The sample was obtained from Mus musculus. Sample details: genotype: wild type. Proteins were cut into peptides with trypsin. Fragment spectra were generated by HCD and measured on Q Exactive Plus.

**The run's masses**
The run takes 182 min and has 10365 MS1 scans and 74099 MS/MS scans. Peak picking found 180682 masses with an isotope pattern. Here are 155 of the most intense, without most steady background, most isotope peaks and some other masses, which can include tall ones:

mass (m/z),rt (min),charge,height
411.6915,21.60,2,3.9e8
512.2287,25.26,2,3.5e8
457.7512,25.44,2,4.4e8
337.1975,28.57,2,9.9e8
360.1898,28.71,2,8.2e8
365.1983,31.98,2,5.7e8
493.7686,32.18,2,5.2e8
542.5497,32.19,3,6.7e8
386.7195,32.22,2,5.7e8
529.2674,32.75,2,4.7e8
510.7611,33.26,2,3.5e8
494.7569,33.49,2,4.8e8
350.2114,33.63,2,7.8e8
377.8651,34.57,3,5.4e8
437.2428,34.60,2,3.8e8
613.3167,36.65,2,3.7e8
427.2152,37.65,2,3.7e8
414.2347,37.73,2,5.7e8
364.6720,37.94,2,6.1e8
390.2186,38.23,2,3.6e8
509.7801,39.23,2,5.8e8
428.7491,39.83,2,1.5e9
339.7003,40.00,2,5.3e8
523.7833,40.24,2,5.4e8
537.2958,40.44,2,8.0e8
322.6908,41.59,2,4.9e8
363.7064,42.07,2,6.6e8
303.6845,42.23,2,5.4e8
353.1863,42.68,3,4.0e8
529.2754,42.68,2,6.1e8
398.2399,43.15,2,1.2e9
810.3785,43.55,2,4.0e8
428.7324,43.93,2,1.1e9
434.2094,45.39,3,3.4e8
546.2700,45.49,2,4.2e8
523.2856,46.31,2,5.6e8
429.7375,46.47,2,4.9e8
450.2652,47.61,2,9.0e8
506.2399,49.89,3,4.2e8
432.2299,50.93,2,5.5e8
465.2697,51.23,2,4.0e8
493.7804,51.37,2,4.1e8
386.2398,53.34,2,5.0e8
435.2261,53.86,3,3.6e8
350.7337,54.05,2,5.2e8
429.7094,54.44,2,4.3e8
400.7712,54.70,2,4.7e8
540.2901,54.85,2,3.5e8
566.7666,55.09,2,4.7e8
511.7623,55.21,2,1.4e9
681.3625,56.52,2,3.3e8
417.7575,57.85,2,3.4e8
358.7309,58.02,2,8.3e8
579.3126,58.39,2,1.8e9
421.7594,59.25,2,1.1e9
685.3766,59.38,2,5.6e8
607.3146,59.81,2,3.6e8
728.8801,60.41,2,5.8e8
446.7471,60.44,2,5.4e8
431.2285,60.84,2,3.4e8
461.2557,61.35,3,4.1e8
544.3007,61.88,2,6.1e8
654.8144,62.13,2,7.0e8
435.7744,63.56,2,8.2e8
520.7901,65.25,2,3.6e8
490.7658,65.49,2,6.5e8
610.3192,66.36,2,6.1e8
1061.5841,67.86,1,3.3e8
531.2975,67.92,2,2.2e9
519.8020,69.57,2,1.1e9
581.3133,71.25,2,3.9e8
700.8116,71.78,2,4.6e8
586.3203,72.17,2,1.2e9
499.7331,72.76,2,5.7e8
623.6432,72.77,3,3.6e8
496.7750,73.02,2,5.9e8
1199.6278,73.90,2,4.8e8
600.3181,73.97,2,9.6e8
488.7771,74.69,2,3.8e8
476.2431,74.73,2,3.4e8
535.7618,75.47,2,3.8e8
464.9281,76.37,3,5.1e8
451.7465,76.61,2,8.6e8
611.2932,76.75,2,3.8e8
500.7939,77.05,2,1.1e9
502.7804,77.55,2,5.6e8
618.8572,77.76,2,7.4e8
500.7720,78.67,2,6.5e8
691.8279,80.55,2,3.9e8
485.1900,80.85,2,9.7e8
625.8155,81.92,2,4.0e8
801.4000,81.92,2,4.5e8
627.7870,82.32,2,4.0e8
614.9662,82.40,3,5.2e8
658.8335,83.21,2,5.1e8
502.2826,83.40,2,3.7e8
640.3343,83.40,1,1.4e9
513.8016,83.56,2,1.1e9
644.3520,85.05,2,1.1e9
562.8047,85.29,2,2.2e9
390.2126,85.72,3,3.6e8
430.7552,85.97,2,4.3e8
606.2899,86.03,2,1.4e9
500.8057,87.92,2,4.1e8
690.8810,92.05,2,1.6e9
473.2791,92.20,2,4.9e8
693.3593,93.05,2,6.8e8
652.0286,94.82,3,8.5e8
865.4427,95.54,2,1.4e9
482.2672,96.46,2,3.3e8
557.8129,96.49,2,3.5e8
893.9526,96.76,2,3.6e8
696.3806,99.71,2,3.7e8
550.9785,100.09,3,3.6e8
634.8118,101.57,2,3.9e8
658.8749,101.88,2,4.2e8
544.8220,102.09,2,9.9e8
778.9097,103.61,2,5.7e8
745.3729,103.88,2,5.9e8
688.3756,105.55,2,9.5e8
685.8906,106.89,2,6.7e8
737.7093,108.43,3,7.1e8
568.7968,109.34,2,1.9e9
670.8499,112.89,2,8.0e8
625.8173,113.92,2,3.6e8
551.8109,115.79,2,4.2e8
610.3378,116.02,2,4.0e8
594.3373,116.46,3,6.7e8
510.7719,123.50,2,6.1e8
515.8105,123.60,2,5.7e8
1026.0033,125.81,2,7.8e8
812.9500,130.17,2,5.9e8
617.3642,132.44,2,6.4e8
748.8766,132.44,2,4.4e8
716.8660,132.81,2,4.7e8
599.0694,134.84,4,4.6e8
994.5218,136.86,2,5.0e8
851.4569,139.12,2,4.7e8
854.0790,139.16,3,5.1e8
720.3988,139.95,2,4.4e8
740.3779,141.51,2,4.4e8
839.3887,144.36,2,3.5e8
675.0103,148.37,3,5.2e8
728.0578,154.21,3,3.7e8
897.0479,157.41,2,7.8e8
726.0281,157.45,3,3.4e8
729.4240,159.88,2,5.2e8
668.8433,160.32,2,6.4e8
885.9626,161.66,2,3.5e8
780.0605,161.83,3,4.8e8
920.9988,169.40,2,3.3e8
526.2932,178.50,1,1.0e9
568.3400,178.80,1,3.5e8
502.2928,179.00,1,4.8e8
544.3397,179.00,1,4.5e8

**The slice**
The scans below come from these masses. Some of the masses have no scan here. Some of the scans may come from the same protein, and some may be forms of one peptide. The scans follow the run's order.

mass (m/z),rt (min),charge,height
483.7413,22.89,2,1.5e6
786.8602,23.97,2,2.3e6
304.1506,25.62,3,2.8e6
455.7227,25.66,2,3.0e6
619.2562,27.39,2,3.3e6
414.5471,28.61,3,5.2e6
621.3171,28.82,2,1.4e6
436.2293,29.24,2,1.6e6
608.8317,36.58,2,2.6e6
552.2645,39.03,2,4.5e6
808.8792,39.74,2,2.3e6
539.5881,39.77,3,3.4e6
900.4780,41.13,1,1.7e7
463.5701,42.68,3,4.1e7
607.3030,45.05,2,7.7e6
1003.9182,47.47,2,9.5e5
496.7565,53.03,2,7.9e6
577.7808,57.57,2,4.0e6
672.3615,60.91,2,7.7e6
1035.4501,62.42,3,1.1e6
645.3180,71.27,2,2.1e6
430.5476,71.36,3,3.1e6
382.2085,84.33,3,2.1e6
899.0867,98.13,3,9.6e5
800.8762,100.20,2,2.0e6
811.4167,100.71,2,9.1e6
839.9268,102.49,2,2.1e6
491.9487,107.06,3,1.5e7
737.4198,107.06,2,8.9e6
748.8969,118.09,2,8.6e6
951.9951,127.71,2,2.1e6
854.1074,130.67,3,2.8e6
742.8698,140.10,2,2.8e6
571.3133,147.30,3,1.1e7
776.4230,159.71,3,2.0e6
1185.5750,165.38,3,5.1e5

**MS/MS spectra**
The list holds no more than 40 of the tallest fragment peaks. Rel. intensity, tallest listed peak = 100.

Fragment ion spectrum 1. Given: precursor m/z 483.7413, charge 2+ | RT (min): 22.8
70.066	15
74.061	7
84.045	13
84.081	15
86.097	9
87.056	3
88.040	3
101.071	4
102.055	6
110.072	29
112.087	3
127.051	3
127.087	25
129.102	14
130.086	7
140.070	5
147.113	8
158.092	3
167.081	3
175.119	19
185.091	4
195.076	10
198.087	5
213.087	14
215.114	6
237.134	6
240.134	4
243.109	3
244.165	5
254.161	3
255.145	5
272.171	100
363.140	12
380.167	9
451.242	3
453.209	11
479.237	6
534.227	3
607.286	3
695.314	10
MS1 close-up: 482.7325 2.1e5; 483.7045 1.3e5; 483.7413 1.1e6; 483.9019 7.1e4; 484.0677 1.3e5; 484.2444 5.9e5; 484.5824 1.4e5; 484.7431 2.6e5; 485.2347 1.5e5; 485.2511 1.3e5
Fragment ions: y1 = 175.119 | y2 = 272.171 | b2 = 243.109 | b3 = 380.167 | b4 = 479.237 | b6 = 695.314 | y1-17 = 158.092 | y2-18 = 254.161 | y2-17 = 255.145 | b3-17 = 363.140 | a2 = 215.114 | a4 = 451.242 | int. DP-28 = 185.091 | int. DP = 213.087 | int. HV = 237.134 | int. HVTD = 453.209 | immonium P = 70.066 | immonium T = 74.061 | immonium N = 87.056 | immonium D = 88.040 | immonium H = 110.072 | immonium R-17 = 112.087
Top hit: (+57.02)-NAHVTDPR (toss-up, 45%) or NAH(+57.02)VTDPR (long shot, 15%) or another sequence or form (toss-up, 40%)
These differ only in where the modification sits.

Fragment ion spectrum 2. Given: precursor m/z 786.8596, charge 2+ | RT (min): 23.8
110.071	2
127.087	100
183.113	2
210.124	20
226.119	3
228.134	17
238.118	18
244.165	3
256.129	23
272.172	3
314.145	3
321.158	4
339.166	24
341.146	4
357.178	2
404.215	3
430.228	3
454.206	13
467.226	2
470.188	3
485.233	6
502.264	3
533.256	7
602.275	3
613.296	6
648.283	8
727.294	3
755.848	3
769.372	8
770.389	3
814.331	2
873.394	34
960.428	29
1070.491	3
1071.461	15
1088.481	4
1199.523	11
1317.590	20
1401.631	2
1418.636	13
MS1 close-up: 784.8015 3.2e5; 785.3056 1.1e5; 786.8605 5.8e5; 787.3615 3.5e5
Fragment ions: y3 = 404.215 | y4 = 533.256 | y5 = 648.283 | y7 = 873.394 | y8 = 960.428 | y9 = 1088.481 | y11 = 1317.590 | y12 = 1418.636 | b2 = 256.129 | b3 = 357.178 | b4 = 485.233 | b5 = 613.296 | y9-17 = 1071.461 | y10-17 = 1199.523 | b2-18 = 238.118 | b3-18 = 339.166 | b4-18 = 467.226 | a1 = 127.087 | a2 = 228.134 | int. PQ = 226.119 | int. PQD = 341.146 | int. PQDE = 470.188
Top hit: (+57.02)-PTTQQSPQDEQEK (very likely, 85%) or another sequence or form (long shot, 15%)

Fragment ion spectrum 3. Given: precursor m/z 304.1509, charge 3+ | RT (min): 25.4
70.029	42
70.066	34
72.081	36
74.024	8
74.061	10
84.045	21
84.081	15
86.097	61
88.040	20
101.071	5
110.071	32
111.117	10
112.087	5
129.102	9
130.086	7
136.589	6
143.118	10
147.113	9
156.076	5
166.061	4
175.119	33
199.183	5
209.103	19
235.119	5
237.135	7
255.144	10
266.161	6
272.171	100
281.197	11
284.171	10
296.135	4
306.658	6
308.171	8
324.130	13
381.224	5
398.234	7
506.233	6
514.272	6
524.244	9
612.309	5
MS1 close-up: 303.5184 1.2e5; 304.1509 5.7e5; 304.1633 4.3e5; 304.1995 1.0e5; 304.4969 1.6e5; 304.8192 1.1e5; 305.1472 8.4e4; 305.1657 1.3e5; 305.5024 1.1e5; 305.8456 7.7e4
Fragment ions: y1 = 175.119 | y2 = 272.171 | y2^2 = 136.589 | b3 = 324.130 | b5 = 524.244 | y2-17 = 255.144 | b5-18 = 506.233 | a1 = 88.040 | a3 = 296.135 | int. AH = 209.103 | int. HV = 237.135 | int. AHV = 308.171 | immonium P = 70.066 | immonium V = 72.081 | immonium T = 74.061 | immonium H = 110.071 | immonium R-17 = 112.087
Top hit: N(+0.98)AHVTDPR (very likely, 90%)

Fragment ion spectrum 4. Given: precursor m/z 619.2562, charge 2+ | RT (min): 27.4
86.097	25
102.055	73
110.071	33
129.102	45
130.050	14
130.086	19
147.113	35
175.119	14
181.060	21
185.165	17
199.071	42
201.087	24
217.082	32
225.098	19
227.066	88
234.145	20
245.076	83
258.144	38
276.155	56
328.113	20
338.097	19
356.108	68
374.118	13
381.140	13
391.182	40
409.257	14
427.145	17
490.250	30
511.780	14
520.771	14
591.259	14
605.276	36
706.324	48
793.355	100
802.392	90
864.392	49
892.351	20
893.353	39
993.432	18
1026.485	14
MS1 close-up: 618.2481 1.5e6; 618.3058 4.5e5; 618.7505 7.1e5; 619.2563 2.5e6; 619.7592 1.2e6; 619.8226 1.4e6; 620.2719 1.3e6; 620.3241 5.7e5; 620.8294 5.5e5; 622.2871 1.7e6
Fragment ions: y1 = 147.113 | y2 = 276.155 | y3 = 391.182 | y4 = 490.250 | y5 = 605.276 | y6 = 706.324 | y7 = 793.355 | y8 = 864.392 | y9 = 993.432 | b2 = 245.076 | b3 = 374.118 | y1-18 = 129.102 | y1-17 = 130.086 | y2-18 = 258.144 | b2-18 = 227.066 | b3-18 = 356.108 | b4-18 = 427.145 | a1 = 102.055 | a2 = 217.082 | int. EA = 201.087
Top hit: EDEASTDVDEK (near certain, 99%)

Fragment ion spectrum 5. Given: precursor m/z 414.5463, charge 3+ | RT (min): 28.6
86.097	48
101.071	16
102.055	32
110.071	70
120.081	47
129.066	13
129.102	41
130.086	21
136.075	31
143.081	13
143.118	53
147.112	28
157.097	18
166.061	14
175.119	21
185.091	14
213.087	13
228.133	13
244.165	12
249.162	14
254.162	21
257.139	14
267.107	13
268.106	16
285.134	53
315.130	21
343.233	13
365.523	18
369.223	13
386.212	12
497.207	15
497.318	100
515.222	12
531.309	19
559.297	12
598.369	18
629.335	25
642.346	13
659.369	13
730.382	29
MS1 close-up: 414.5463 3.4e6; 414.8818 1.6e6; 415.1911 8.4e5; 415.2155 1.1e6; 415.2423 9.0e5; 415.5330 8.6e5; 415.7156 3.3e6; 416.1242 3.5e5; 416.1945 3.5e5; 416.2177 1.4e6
Fragment ions: y1 = 147.112 | y2 = 244.165 | y4 = 497.318 | y4^2 = 249.162 | y5 = 598.369 | y9^3 = 365.523 | b2 = 285.134 | b4 = 515.222 | y1-18 = 129.102 | y1-17 = 130.086 | a2 = 257.139 | int. PR = 254.162 | int. HE = 267.107 | immonium E = 102.055 | immonium H = 110.071 | immonium F = 120.081
Top hit: FHETETPRPK (near certain, 99%)

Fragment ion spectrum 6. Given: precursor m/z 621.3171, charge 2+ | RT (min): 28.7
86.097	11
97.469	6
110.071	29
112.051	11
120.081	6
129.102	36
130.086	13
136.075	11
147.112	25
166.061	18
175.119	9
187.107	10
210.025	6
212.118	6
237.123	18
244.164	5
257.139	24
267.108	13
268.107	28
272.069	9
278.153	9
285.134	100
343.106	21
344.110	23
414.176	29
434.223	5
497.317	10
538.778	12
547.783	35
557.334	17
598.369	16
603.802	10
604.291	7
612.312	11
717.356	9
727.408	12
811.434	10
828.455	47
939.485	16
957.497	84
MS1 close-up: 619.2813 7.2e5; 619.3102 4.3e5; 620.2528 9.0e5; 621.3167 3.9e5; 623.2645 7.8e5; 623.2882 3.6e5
The same neutral mass as scan 5, at another charge and at about the same time. The peaks in common include that scan's b2, y1, y2, y4 and y5.
Fragment ions: y1 = 147.112 | y2 = 244.164 | y4 = 497.317 | y5 = 598.369 | y6 = 727.408 | y7 = 828.455 | y8 = 957.497 | y9^2 = 547.783 | b2 = 285.134 | b3 = 414.176 | y1-18 = 129.102 | y1-17 = 130.086 | y7-17 = 811.434 | y8-18 = 939.485 | y9-18^2 = 538.778 | a2 = 257.139 | precursor-18^2 = 612.312 | int. HE = 267.108 | immonium H = 110.071 | immonium F = 120.081
Top hit: FHETETPRPK (near certain, 99%)

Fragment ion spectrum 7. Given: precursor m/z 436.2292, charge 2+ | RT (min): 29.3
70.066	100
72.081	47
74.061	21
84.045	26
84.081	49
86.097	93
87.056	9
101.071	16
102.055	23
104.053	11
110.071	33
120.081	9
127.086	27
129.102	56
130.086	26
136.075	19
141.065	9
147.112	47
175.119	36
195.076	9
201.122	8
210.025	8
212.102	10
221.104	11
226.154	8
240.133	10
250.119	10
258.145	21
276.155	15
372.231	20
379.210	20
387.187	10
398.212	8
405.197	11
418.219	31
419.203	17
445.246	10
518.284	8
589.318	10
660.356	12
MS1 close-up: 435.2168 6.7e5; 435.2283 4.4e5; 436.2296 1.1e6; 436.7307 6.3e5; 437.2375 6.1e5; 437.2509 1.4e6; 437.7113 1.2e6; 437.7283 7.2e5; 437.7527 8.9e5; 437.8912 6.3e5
Fragment ions: y1 = 147.112 | y2 = 276.155 | y3 = 405.197 | y4 = 518.284 | y5 = 589.318 | y6 = 660.356 | y7^2 = 379.210 | b2 = 212.102 | y1-18 = 129.102 | y1-17 = 130.086 | y2-18 = 258.145 | y3-18 = 387.187 | b2-17 = 195.076 | a1 = 87.056 | int. PAA = 240.133 | immonium P = 70.066 | immonium E-18 = 84.045 | immonium K-17 = 84.081 | immonium L/I = 86.097 | immonium E = 102.055
Top hit: NPAAIEEK (near certain, 99%)

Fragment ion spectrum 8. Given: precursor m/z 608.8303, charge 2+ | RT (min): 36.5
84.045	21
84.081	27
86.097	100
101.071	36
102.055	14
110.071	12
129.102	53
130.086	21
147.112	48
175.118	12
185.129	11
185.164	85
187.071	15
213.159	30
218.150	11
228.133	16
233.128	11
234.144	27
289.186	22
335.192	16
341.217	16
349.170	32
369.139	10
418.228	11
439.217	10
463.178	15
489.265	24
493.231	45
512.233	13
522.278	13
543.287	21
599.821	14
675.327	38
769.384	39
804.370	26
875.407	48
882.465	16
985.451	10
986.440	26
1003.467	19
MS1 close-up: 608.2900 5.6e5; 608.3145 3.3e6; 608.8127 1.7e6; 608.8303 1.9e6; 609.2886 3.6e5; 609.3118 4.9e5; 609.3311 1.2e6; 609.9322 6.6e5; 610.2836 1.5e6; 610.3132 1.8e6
Fragment ions: y1 = 147.112 | y2 = 234.144 | y3 = 335.192 | b5 = 543.287 | b7 = 769.384 | b8 = 882.465 | y1-18 = 129.102 | y1-17 = 130.086 | precursor-18^2 = 599.821 | immonium E-18 = 84.045 | immonium K-17 = 84.081 | immonium L/I = 86.097 | immonium E = 102.055
Top hit: RSTPTPELTSK (near certain, 99%)
Likely interfering peptide: IVQAEGEAEAAK, charge 2, m/z 608.31; its peaks: b2 = 213.159 | y2 = 218.150 | y3 = 289.186 | b3 = 341.217 | y4 = 418.228 | y5 = 489.265 | y7 = 675.327 | y8 = 804.370 | y9 = 875.407 | y10 = 1003.467

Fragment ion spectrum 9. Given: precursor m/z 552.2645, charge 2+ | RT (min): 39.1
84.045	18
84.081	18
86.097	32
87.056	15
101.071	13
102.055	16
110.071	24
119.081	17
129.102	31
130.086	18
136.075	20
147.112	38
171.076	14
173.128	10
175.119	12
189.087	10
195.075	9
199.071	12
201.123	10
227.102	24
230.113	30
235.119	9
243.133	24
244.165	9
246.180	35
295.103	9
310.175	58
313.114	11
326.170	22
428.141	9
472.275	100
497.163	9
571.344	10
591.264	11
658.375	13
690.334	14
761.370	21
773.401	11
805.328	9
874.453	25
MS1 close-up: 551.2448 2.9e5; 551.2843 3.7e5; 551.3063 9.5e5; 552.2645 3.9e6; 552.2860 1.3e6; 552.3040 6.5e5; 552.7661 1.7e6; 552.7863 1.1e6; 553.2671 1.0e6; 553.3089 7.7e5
Fragment ions: y1 = 147.112 | y2 = 246.180 | y4 = 472.275 | y5 = 571.344 | y6 = 658.375 | y7 = 773.401 | y1-18 = 129.102 | y1-17 = 130.086 | b2-18 = 199.071 | b3-18 = 313.114 | b4-18 = 428.141 | a1 = 102.055 | a2 = 189.087 | int. VPE = 326.170 | immonium E-18 = 84.045 | immonium K-17 = 84.081 | immonium N = 87.056
Top hit: ESNDSVPEVK (near certain, 99%)

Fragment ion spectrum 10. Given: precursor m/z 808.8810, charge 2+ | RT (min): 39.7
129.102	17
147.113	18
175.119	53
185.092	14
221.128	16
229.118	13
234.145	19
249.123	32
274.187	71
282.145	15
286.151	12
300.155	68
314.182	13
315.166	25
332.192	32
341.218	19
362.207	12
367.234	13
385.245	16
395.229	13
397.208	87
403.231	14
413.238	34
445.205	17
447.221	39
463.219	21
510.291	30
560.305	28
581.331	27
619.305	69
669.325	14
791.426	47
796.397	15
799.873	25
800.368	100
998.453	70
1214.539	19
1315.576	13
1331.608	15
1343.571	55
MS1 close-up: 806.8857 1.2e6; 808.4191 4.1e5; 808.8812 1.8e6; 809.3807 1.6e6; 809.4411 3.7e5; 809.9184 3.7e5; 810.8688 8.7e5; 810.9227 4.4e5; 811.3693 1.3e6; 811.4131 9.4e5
Fragment ions: y1 = 175.119 | y2 = 274.187 | y3 = 403.231 | y5 = 619.305 | y13 = 1331.608 | b2 = 286.151 | b8 = 796.397 | b10 = 998.453 | b12 = 1214.539 | b13 = 1343.571 | a13 = 1315.576 | precursor-18^2 = 799.873 | precursor-17^2 = 800.368 | int. EV = 229.118 | int. EGPI = 397.208
Top hit: REGPIGGESDSEEVR (very likely, 90%)

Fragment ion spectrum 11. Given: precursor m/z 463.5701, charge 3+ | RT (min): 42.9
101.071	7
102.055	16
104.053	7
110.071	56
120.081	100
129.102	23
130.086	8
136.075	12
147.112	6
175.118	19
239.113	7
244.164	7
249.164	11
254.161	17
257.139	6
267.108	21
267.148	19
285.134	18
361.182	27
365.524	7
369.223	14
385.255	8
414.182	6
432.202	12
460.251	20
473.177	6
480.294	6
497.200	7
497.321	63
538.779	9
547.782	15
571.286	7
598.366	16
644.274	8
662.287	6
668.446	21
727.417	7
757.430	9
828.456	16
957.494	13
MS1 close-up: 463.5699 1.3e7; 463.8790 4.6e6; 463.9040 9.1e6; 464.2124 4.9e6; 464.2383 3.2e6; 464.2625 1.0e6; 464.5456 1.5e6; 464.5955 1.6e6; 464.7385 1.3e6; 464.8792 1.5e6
Against scan 6, the neutral mass is about 147.07 Da heavier. Shared peaks include that scan's y1, y2, y4, y5, y6, y7, y8 and y9^2. Shifted by that mass: scan 6's b2 to 432.202 (b3 here).
Fragment ions: y1 = 147.112 | y2 = 244.164 | y4 = 497.321 | y4^2 = 249.164 | y5 = 598.366 | y6 = 727.417 | y7 = 828.456 | y8 = 957.494 | y9^2 = 547.782 | y9^3 = 365.524 | b3 = 432.202 | b5 = 662.287 | y1-18 = 129.102 | y1-17 = 130.086 | y4-17 = 480.294 | y9-18^2 = 538.779 | b5-18 = 644.274 | a2 = 267.148 | int. HE-28 = 239.113 | int. PR = 254.161 | int. FH-28 = 257.139 | int. HE = 267.108 | int. FH = 285.134 | int. HETE = 497.200 | immonium E = 102.055 | immonium H = 110.071 | immonium F = 120.081
Top hit: FFHETETPRPK (near certain, 99%)

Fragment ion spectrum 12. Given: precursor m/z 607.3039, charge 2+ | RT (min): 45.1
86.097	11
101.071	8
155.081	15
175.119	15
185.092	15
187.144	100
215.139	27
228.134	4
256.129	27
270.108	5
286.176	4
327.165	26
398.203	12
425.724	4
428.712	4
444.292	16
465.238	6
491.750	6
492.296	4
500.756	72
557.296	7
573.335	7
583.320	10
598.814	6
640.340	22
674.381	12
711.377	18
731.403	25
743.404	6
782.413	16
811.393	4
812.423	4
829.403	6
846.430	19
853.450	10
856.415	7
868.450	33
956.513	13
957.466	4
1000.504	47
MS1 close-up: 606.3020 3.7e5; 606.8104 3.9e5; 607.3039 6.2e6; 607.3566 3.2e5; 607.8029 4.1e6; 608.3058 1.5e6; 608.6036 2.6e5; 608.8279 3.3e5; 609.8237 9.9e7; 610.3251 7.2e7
Fragment ions: none made
Top hit: no confident match

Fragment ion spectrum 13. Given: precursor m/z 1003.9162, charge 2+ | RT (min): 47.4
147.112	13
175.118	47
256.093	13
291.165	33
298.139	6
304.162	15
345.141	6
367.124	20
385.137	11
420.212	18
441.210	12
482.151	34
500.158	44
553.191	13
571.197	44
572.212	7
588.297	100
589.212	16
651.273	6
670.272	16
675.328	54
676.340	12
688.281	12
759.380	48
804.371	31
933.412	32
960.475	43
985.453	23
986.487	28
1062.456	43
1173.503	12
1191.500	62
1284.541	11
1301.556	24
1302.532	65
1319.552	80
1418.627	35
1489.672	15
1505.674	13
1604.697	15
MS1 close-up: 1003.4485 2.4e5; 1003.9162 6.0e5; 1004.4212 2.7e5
Fragment ions: y1 = 147.112 | y3 = 291.165 | y4 = 420.212 | y6 = 588.297 | y7 = 675.328 | y8 = 804.371 | y9 = 933.412 | y10 = 1062.456 | y11 = 1191.500 | y12 = 1319.552 | y13 = 1418.627 | y14 = 1489.672 | y15 = 1604.697 | b6 = 589.212 | b7 = 688.281 | y11-18 = 1173.503 | y12-18 = 1301.556 | y12-17 = 1302.532 | y12-18^2 = 651.273 | b4-18 = 385.137 | b5-18 = 500.158 | b6-18 = 571.197 | b7-18 = 670.272 | int. PAE = 298.139 | int. GTDA = 345.141
Top hit: EN(+0.98)GTDAVQEEEESPAEGSK (very likely, 95%)

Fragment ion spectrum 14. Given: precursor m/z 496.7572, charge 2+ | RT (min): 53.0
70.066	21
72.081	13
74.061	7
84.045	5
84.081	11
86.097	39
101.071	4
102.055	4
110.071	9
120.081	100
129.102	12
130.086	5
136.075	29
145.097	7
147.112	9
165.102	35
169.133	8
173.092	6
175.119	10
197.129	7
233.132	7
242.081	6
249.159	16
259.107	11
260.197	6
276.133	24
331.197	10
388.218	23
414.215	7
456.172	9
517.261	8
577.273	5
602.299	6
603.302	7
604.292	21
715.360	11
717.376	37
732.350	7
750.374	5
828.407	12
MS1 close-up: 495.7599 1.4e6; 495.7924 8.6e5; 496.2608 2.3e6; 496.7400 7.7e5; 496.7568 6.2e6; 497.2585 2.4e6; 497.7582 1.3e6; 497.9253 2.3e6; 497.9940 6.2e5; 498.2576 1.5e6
Fragment ions: y1 = 147.112 | y3 = 331.197 | y4 = 388.218 | y5 = 517.261 | y6 = 604.292 | y7 = 717.376 | b2 = 276.133 | y1-18 = 129.102 | y1-17 = 130.086 | y8-17 = 828.407 | y8-18^2 = 414.215 | b2-17 = 259.107 | immonium P = 70.066 | immonium E-18 = 84.045 | immonium K-17 = 84.081 | immonium L/I = 86.097 | immonium Q = 101.071 | immonium E = 102.055 | immonium F = 120.081
Top hit: FQLSEGPSK (near certain, 99%)

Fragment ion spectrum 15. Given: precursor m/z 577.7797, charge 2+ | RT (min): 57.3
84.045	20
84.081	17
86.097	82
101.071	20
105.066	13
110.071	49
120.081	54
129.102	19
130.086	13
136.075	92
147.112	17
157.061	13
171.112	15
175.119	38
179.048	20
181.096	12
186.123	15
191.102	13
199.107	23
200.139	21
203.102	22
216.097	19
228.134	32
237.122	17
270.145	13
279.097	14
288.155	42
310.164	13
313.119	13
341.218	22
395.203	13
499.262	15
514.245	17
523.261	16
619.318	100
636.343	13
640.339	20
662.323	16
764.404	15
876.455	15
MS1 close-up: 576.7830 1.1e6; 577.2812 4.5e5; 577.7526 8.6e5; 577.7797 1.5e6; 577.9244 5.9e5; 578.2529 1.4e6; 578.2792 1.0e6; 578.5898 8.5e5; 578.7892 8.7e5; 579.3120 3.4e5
Fragment ions: none made
Top hit: no confident match

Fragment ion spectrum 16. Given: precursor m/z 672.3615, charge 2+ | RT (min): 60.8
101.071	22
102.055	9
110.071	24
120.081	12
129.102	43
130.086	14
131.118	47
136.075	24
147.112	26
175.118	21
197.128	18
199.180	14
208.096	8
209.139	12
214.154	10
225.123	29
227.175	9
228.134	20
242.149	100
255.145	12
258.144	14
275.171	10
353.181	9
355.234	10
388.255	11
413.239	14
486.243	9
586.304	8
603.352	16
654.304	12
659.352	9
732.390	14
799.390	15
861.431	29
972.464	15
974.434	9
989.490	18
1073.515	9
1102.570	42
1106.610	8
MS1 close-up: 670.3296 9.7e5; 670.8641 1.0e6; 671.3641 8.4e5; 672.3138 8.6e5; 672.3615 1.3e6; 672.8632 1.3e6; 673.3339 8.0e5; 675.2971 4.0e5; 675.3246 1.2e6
Fragment ions: y1 = 147.112 | y2 = 275.171 | y3 = 388.255 | y5 = 603.352 | y6 = 732.390 | y7 = 861.431 | y8 = 989.490 | y9 = 1102.570 | b2 = 242.149 | b3 = 355.234 | y1-18 = 129.102 | y1-17 = 130.086 | y2-17 = 258.144 | y8-17 = 972.464 | y8-18^2 = 486.243 | b2-17 = 225.123 | a2 = 214.154 | immonium Q = 101.071 | immonium E = 102.055
Top hit: LQLQEESQLQK (near certain, 99%)

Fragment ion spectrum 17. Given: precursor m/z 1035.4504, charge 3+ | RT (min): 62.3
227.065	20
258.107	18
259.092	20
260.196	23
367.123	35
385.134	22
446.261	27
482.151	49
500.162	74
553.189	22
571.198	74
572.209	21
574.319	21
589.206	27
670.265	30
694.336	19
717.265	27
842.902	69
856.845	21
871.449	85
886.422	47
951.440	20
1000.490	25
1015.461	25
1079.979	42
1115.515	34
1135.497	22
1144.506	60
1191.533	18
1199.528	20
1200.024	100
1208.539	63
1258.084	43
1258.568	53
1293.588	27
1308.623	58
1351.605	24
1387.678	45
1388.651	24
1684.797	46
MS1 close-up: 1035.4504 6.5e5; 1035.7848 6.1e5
Fragment ions: y2 = 260.196 | y4 = 446.261 | y5 = 574.319 | y8 = 871.449 | y9 = 1000.490 | y10 = 1115.515 | y13 = 1387.678 | y13^2 = 694.336 | y16 = 1684.797 | y16^2 = 842.902 | y17^2 = 886.422 | y19^2 = 1015.461 | y20^2 = 1079.979 | y21^2 = 1144.506 | y22^2 = 1208.539 | y23^2 = 1258.084 | y24^2 = 1293.588 | b6 = 589.206 | y21-18^2 = 1135.497 | y22-18^2 = 1199.528 | y22-17^2 = 1200.024 | b2-18 = 227.065 | b4-18 = 385.134 | b5-18 = 500.162 | b6-18 = 571.198 | b7-18 = 670.265 | int. QE = 258.107 | int. EE = 259.092
Top hit: EN(+0.98)GTDAVQEEEESPAEGSKDEPAEQGELK selected as M+1 (very likely, 90%)

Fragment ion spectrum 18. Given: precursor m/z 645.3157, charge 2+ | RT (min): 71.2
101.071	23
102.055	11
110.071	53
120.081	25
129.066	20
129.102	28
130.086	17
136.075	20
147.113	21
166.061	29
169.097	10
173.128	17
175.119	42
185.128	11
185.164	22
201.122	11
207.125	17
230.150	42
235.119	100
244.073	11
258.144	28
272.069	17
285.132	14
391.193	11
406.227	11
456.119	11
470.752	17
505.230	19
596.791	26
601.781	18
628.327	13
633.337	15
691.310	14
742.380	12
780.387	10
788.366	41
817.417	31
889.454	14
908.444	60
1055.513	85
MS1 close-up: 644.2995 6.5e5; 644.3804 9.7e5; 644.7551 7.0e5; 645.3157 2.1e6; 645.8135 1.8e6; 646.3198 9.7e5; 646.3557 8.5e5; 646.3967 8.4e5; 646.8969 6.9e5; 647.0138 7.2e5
Fragment ions: y1 = 175.119 | y6 = 780.387 | y8 = 908.444 | y9 = 1055.513 | y10^2 = 596.791 | b2 = 235.119 | a2 = 207.125 | int. GA-28 = 101.071 | int. GA = 129.066 | int. HF = 285.132 | immonium E = 102.055 | immonium H = 110.071 | immonium F = 120.081
Top hit: PHFGAVEETFR (near certain, 99%)

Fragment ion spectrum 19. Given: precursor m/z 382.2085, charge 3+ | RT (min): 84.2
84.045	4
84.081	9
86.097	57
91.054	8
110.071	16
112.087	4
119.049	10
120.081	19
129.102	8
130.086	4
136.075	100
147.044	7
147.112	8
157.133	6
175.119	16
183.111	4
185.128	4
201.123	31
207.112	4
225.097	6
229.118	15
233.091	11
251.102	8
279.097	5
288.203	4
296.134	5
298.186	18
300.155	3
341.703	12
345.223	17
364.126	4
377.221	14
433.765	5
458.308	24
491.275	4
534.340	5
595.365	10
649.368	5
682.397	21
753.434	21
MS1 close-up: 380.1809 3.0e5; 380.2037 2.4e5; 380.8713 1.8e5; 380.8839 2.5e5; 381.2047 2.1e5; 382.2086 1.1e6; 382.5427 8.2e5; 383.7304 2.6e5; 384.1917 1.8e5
Fragment ions: y1 = 175.119 | y2 = 288.203 | y3 = 345.223 | y4 = 458.308 | y5 = 595.365 | y5^2 = 298.186 | y6 = 682.397 | y6^2 = 341.703 | y7 = 753.434 | y7^2 = 377.221 | y8^2 = 433.765 | y9^2 = 491.275 | b2 = 279.097 | a2 = 251.102 | int. LA-28 = 157.133 | int. LA = 185.128 | int. DL-28 = 201.123 | int. SH = 225.097 | int. DL = 229.118 | int. ASH = 296.134 | int. DLA = 300.155 | immonium L/I = 86.097 | immonium H = 110.071 | immonium R-17 = 112.087 | immonium Y = 136.075
Top hit: YDLASHLGIR (near certain, 99%)

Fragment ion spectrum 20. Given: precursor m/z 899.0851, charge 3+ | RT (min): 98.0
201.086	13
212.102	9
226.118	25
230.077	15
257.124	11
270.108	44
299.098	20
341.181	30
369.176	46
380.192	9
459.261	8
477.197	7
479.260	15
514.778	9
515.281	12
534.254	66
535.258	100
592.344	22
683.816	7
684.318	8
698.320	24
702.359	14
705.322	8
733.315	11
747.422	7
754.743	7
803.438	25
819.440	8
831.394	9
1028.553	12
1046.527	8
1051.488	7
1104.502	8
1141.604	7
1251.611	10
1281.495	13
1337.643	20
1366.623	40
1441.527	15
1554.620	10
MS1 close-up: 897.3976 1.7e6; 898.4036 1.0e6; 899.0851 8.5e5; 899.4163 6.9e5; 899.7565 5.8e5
Fragment ions: y11 = 1281.495 | y12 = 1441.527 | y13 = 1554.620 | b3 = 380.192 | b4 = 479.260 | b5 = 592.344 | b7 = 803.438 | b9 = 1028.553 | b9^2 = 514.778 | b9^2 iso1 = 515.281
Top hit: LEHVLPNPQLLC(+57.02)C(+57.02)DN(+0.98)TQNDANTK (long shot, 30%) or LEHVLPNPQLLC(+57.02)C(+57.02)DNTQN(+0.98)DANTK (long shot, 30%) or LEHVLPNPQLLC(+57.02)C(+57.02)DNTQNDAN(+0.98)TK (long shot, 15%) or LEHVLPNPQLLC(+57.02)C(+57.02)DNTQ(+0.98)NDANTK (long shot, 10%) or another sequence or form (long shot, 15%)
These differ only in where the modification sits.

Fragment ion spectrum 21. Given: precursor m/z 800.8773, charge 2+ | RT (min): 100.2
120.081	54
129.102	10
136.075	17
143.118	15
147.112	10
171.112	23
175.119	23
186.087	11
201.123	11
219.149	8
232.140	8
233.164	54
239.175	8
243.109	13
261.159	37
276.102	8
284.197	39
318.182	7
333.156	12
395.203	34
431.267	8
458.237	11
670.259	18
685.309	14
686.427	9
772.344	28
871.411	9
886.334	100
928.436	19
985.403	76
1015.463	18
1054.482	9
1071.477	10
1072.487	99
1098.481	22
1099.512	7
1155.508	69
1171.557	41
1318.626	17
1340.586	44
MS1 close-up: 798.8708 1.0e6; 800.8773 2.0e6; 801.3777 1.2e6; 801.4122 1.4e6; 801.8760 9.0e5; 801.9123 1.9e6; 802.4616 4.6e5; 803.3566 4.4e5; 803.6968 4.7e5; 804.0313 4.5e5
Fragment ions: y1 = 175.119 | y2 = 232.140 | y3 = 395.203 | y5 = 670.259 | y7 = 886.334 | y8 = 985.403 | y9 = 1098.481 | y10 = 1155.508 | y12 = 1340.586 | b2 = 261.159 | b3 = 318.182 | a2 = 233.164 | int. GL-28 = 143.118 | int. GL = 171.112 | int. GQ = 186.087 | int. GQG = 243.109 | int. FGQ = 333.156 | immonium F = 120.081 | immonium Y = 136.075
Top hit: LFGQGLVSEC(+57.02)DYGR (near certain, 99%)

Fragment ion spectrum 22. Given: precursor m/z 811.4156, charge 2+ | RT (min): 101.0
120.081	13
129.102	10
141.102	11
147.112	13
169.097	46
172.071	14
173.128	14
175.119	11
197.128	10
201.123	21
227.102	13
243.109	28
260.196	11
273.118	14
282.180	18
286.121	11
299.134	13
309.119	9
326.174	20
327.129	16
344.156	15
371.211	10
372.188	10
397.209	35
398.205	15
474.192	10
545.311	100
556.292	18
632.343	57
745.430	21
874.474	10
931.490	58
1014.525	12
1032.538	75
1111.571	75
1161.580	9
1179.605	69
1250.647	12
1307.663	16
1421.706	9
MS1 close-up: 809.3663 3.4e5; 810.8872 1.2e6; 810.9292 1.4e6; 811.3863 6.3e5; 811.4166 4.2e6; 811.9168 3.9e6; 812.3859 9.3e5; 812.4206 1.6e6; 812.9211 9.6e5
Fragment ions: y1 = 147.112 | y2 = 260.196 | y5 = 545.311 | y6 = 632.343 | y7 = 745.430 | y8 = 874.474 | y9 = 931.490 | y10 = 1032.538 | y11 = 1179.605 | y12 = 1250.647 | y13 = 1307.663 | y14 = 1421.706 | b2 = 201.123 | b4 = 372.188 | y1-18 = 129.102 | y10-18 = 1014.525 | a2 = 173.128 | int. NG = 172.071 | int. NGA = 243.109 | int. TNG = 273.118 | int. PGM = 286.121 | int. TNGA = 344.156 | immonium F = 120.081
Top hit: VTNGAFTGEISPGMIK (near certain, 99%)

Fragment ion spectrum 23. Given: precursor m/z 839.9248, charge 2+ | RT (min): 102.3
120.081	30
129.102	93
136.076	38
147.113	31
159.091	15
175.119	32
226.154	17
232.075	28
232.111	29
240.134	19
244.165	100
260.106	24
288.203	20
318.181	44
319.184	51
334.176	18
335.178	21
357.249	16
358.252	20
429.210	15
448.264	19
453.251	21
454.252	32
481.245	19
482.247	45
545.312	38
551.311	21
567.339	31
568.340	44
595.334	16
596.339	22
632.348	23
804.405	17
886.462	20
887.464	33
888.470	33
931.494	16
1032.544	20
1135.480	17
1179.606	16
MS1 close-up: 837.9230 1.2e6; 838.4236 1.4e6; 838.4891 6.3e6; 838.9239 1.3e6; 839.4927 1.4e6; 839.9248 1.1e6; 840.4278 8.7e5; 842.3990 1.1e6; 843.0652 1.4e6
Compared with scan 22, the neutral mass is about 57.02 Da heavier. Recurring here: scan 22's y1, y5, y6, y9, y10 and y11. Moved by the same mass: scan 22's b4 to 429.210.
Fragment ions: y1 = 147.113 | y4 = 448.264 | y5 = 545.312 | y6 = 632.348 | y9 = 931.494 | y10 = 1032.544 | y11 = 1179.606 | b4 = 429.210 | b2-18 = 240.134 | a1 = 129.102 | immonium F = 120.081
Top hit: (+57.02)-VTNGAFTGEISPGMIK (likely, 70%) or another sequence or form (long shot, 30%)

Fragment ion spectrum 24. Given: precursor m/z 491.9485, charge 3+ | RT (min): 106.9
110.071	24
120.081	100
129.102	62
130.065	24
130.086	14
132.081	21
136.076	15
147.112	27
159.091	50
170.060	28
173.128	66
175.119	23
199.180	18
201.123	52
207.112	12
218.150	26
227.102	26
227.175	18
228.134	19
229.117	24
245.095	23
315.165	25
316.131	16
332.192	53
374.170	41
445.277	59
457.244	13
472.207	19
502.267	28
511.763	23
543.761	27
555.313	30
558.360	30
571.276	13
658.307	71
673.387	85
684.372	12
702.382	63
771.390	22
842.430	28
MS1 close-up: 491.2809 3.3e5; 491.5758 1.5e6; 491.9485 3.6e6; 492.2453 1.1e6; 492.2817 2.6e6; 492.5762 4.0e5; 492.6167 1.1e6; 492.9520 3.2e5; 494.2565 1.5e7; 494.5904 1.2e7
Fragment ions: y1 = 147.112 | y2 = 218.150 | y3 = 332.192 | y4 = 445.277 | y5 = 558.360 | y6 = 673.387 | b2 = 201.123 | b5 = 555.313 | b6 = 702.382 | y1-18 = 129.102 | y1-17 = 130.086 | y3-17 = 315.165 | b6-18 = 684.372 | a2 = 173.128 | int. II-28 = 199.180 | int. PE = 227.102 | int. II = 227.175 | int. IN = 228.134 | int. DI = 229.117 | int. PEF = 374.170 | int. KPEF = 502.267 | immonium F = 120.081
Top hit: SLKPEFVDIINAK (near certain, 99%)

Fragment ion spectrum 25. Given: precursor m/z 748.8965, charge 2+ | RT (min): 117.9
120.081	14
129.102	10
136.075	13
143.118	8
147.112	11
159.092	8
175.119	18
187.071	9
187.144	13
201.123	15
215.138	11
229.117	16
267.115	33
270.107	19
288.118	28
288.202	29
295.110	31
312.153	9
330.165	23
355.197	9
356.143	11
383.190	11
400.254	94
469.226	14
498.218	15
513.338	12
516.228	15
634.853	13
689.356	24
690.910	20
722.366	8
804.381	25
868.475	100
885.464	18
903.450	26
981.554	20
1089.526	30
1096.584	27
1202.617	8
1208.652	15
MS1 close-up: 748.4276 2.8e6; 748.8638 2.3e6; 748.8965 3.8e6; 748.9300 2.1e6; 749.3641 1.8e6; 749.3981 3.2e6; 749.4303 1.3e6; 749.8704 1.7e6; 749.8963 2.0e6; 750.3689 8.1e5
Fragment ions: y1 = 147.112 | y4 = 400.254 | y5 = 513.338 | y8 = 868.475 | y9 = 981.554 | y10 = 1096.584 | b2 = 187.071 | b3 = 288.118 | b5 = 516.228 | y1-18 = 129.102 | b3-18 = 270.107 | b4-18 = 383.190 | b5-18 = 498.218 | int. TL-28 = 187.144 | int. LD-28 = 201.123 | int. TL = 215.138 | int. LD = 229.117 | int. DTL-18 = 312.153 | int. DTL = 330.165 | int. PEE = 356.143 | int. LPEE = 469.226
Top hit: ADTLDLPEELPGVK (near certain, 99%)

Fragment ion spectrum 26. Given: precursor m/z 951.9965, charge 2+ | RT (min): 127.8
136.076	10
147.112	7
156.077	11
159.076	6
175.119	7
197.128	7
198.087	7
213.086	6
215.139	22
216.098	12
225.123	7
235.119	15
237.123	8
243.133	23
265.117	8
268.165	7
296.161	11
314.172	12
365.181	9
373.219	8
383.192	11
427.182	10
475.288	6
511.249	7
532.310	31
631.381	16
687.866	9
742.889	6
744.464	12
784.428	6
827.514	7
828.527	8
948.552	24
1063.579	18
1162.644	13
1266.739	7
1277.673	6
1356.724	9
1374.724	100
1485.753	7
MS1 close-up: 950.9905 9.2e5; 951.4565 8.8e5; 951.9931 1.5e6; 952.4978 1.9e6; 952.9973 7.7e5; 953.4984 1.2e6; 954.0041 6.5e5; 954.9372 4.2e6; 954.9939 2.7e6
Fragment ions: y1 = 147.112 | y5 = 475.288 | y6 = 532.310 | y7 = 631.381 | y8 = 744.464 | y10 = 948.552 | y11 = 1063.579 | y12 = 1162.644 | y13 = 1277.673 | y14 = 1374.724 | y14^2 = 687.866 | b2 = 243.133 | b3 = 314.172 | y14-18 = 1356.724 | y15-17 = 1485.753 | y15-18^2 = 742.889 | b2-18 = 225.123 | b3-18 = 296.161 | b4-18 = 383.192 | b5-18 = 511.249 | a2 = 215.139 | int. AS = 159.076 | int. SQ-18 = 198.087 | int. PD = 213.086 | int. SQ = 216.098 | int. PDVD = 427.182
Top hit: ELASQPDVDGFLVGGASLK (near certain, 99%)

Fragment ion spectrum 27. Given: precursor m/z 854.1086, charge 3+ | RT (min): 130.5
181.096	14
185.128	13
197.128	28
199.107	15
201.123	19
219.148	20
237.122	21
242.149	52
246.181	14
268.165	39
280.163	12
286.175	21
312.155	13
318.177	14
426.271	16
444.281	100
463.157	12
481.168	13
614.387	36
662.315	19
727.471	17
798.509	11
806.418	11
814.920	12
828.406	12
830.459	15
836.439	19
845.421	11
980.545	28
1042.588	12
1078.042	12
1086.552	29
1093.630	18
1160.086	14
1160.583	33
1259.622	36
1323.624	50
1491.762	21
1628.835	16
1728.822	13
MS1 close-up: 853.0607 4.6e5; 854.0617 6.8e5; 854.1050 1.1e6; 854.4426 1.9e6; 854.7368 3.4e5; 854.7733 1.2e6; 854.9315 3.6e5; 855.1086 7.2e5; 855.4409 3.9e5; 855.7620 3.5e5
Fragment ions: y2 = 246.181 | y4 = 444.281 | y6 = 614.387 | y7 = 727.471 | y8 = 798.509 | y10 = 1042.588 | y14 = 1491.762 | y15 = 1628.835 | y15^2 = 814.920 | y21^2 = 1086.552 | y22^2 = 1160.086 | b3 = 242.149 | y4-18 = 426.271 | y21-17^2 = 1078.042 | int. PT-18 = 181.096 | int. AL = 185.128 | int. PT = 199.107 | int. SL = 201.123 | int. GLP = 268.165 | y22^2 iso1 = 1160.583
Top hit: AAVFGGTQSLHTNSFDEALGLPTVK (very likely, 90%)

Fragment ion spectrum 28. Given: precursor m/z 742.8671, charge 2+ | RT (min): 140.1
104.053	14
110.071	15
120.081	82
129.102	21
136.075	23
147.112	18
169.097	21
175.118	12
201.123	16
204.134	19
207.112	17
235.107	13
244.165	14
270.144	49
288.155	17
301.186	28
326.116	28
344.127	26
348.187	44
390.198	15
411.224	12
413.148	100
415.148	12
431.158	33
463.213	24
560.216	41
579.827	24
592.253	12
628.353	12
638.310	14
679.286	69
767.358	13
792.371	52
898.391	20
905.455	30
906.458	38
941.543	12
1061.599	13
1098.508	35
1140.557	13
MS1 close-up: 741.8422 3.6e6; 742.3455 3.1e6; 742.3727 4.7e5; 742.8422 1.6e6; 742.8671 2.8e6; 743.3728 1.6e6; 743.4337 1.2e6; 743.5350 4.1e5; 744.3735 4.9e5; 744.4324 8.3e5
Fragment ions: y1 = 147.112 | y3 = 390.198 | y5 = 638.310 | y6 = 767.358 | y7 = 898.391 | y9 = 1098.508 | b3 = 288.155 | y1-18 = 129.102 | b3-18 = 270.144 | immonium M = 104.053 | immonium F = 120.081
Top hit: SSLVSLMETFNEK (near certain, 99%)

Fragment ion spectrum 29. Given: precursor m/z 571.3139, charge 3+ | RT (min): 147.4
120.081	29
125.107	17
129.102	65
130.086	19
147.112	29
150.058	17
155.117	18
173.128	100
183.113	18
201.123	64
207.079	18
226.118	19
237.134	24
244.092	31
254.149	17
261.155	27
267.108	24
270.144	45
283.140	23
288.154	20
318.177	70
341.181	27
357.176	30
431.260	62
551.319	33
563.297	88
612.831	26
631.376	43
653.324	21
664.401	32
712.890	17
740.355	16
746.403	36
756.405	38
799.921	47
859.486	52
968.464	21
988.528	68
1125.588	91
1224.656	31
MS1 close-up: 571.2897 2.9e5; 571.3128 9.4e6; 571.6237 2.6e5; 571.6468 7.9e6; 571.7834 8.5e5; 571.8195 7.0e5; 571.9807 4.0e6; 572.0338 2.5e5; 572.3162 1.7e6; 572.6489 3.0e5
Fragment ions: y1 = 147.112 | y2 = 261.155 | y3 = 318.177 | y4 = 431.260 | y6 = 631.376 | y7 = 746.403 | y8 = 859.486 | y9 = 988.528 | y10 = 1125.588 | y10^2 = 563.297 | y11 = 1224.656 | y11^2 = 612.831 | y13^2 = 712.890 | y14^2 = 756.405 | y15^2 = 799.921 | b2 = 201.123 | b3 = 288.154 | y1-18 = 129.102 | y1-17 = 130.086 | b2-18 = 183.113 | b3-18 = 270.144 | b4-18 = 357.176 | a2 = 173.128 | int. VH = 237.134 | int. HE = 267.108
Top hit: LSSSIVHEIDSILGNK (near certain, 99%)

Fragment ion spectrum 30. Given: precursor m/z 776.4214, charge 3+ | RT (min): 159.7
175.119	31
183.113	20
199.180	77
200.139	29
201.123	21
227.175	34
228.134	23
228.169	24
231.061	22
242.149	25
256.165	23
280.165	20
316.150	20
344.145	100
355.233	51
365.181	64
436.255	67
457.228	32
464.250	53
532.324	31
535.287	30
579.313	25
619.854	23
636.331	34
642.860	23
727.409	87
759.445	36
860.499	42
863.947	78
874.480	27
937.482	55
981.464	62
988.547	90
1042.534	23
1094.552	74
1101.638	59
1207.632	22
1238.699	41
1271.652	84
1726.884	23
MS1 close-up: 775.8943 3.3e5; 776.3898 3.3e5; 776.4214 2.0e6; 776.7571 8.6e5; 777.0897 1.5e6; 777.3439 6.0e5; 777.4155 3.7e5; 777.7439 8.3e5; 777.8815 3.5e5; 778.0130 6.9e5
Fragment ions: y1 = 175.119 | y4 = 532.324 | y6 = 759.445 | y7 = 860.499 | y8 = 988.547 | y9 = 1101.638 | y10 = 1238.699 | y10^2 = 619.854 | y14 = 1726.884 | y14^2 = 863.947 | y15^2 = 937.482 | b2 = 227.175 | b3 = 355.233 | y17-17^2 = 1042.534 | a2 = 199.180 | int. QV-28 = 200.139 | int. QV = 228.134 | int. IQ = 242.149
Top hit: IIQVFPDEFHLQTLNPFLR (near certain, 99%)

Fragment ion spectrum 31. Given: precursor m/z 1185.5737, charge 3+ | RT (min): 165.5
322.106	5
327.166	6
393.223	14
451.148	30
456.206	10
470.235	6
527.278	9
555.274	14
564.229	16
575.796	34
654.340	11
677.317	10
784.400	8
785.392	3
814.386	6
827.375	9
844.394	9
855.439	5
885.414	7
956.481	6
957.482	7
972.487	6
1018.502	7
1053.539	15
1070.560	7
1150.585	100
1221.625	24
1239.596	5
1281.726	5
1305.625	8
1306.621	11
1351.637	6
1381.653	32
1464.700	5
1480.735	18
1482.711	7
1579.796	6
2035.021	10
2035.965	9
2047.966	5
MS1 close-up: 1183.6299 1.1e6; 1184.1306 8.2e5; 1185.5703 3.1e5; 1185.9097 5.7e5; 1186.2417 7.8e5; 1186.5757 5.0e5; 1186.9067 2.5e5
Fragment ions: y3 = 393.223 | y6 = 784.400 | y7 = 855.439 | y8 = 956.481 | y9 = 1053.539 | y9^2 = 527.278 | y10 = 1150.585 | y10^2 = 575.796 | y11 = 1221.625 | y12 = 1381.653 | y13 = 1480.735 | y14 = 1579.796 | y19 = 2035.021 | b3 = 322.106 | b4 = 451.148 | b5 = 564.229 | b6 = 677.317 | y8-17^2 = 470.235 | int. PAGT = 327.166 | int. PAGTE = 456.206 | int. PAGTEV = 555.274 | y8 iso1 = 957.482
Top hit: C(+47.98)LGELIC(+57.02)TLNAANVPAGTEVVC(+57.02)APPTAYIDFAR (toss-up, 40%) or another sequence or form (toss-up, 60%)

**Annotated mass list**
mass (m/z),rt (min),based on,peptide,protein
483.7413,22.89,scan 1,(+57.02)-NAHVTDPR (only a guess),"Ndufa6, if the peptide is right"
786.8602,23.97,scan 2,(+57.02)-PTTQQSPQDEQEK,Vps35
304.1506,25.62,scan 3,N(+0.98)AHVTDPR,Ndufa6
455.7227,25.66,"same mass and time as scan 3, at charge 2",N(+0.98)AHVTDPR,Ndufa6
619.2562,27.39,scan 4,EDEASTDVDEK,Slc16a1
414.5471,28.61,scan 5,FHETETPRPK,Ndufa6
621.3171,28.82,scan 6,FHETETPRPK,Ndufa6
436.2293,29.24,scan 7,NPAAIEEK,Cdh10
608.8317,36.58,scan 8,RSTPTPELTSK,Sgip1
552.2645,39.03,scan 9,ESNDSVPEVK,Hsdl2
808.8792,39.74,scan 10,REGPIGGESDSEEVR,Mtcl3
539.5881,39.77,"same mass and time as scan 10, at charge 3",REGPIGGESDSEEVR,Mtcl3
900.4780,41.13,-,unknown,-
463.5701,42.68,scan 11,FFHETETPRPK,Ndufa6
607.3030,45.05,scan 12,unknown,-
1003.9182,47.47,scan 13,EN(+0.98)GTDAVQEEEESPAEGSK,Hyou1
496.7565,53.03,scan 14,FQLSEGPSK,Sgip1
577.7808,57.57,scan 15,unknown,-
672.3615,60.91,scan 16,LQLQEESQLQK,Hsdl2
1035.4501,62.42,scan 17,EN(+0.98)GTDAVQEEEESPAEGSKDEPAEQGELK selected as M+1,Hyou1
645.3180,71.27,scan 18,PHFGAVEETFR,Hsdl2
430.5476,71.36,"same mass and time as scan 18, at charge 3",PHFGAVEETFR,Hsdl2
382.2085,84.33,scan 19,YDLASHLGIR,Mtcl3
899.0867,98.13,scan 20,LEHVLPNPQLLC(+57.02)C(+57.02)DN(+0.98)TQNDANTK (site uncertain),Sgip1
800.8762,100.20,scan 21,LFGQGLVSEC(+57.02)DYGR,Cyp46a1
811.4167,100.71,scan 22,VTNGAFTGEISPGMIK,Tpi1
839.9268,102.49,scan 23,(+57.02)-VTNGAFTGEISPGMIK (uncertain),"Tpi1, if the peptide is right"
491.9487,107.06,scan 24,SLKPEFVDIINAK,Tpi1
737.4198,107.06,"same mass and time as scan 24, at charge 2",SLKPEFVDIINAK,Tpi1
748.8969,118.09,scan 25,ADTLDLPEELPGVK,Mmut
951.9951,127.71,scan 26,ELASQPDVDGFLVGGASLK,Tpi1
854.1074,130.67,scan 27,AAVFGGTQSLHTNSFDEALGLPTVK,Mmut
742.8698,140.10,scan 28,SSLVSLMETFNEK,Cyp46a1
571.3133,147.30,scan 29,LSSSIVHEIDSILGNK,Kcnab2
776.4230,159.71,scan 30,IIQVFPDEFHLQTLNPFLR,Vps35
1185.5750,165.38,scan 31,C(+47.98)LGELIC(+57.02)TLNAANVPAGTEVVC(+57.02)APPTAYIDFAR (only a guess),"Tpi1, if the peptide is right"

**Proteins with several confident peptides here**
- Scans 2 and 30: 2 peptides of Vacuolar protein sorting-associated protein 35 (Vps35, Q9EQH3). These scans cover residues 2-14 and 266-284 of its 796 residues.
- Scans 3, 5, 6 and 11: 3 peptides of NADH dehydrogenase [ubiquinone] 1 alpha subcomplex subunit 6 (Ndufa6, Q9CQZ5). These scans cover residues 73-80 and 109-119 of its 131 residues. Scan 1 may belong here too.
- Scans 8, 14 and 20: 3 peptides of SH3-containing GRB2-like protein 3-interacting protein 1 (Sgip1, Q8VD37). These scans cover residues 178-188, 599-621 and 753-761 of its 806 residues.
- Scans 9, 16 and 18: 3 peptides of Hydroxysteroid dehydrogenase-like protein 2 (Hsdl2, Q2TPA8). These scans cover residues 286-295, 299-309 and 377-387 of its 490 residues.
- Scans 10 and 19: 2 peptides of Microtubule cross-linking factor 3 (Mtcl3, Q6NZL0). These scans cover residues 734-743 and 771-785 of its 945 residues.
- Scans 13 and 17: 2 peptides of Hypoxia up-regulated protein 1 (Hyou1, Q9JKR6). These scans cover residues 595-623 of its 999 residues.
- Scans 21 and 28: 2 peptides of Cholesterol 24-hydroxylase (Cyp46a1, Q9WVK8). These scans cover residues 120-133 and 148-160 of its 500 residues.
- Scans 22, 24 and 26: 3 peptides of Triosephosphate isomerase (Tpi1, P17751). These scans cover residues 70-85 and 220-248 of its 249 residues. Scans 23 and 31 may belong here too.
- Scans 25 and 27: 2 peptides of Methylmalonyl-CoA mutase, mitochondrial (Mmut, P16332). These scans cover residues 74-87 and 374-398 of its 748 residues.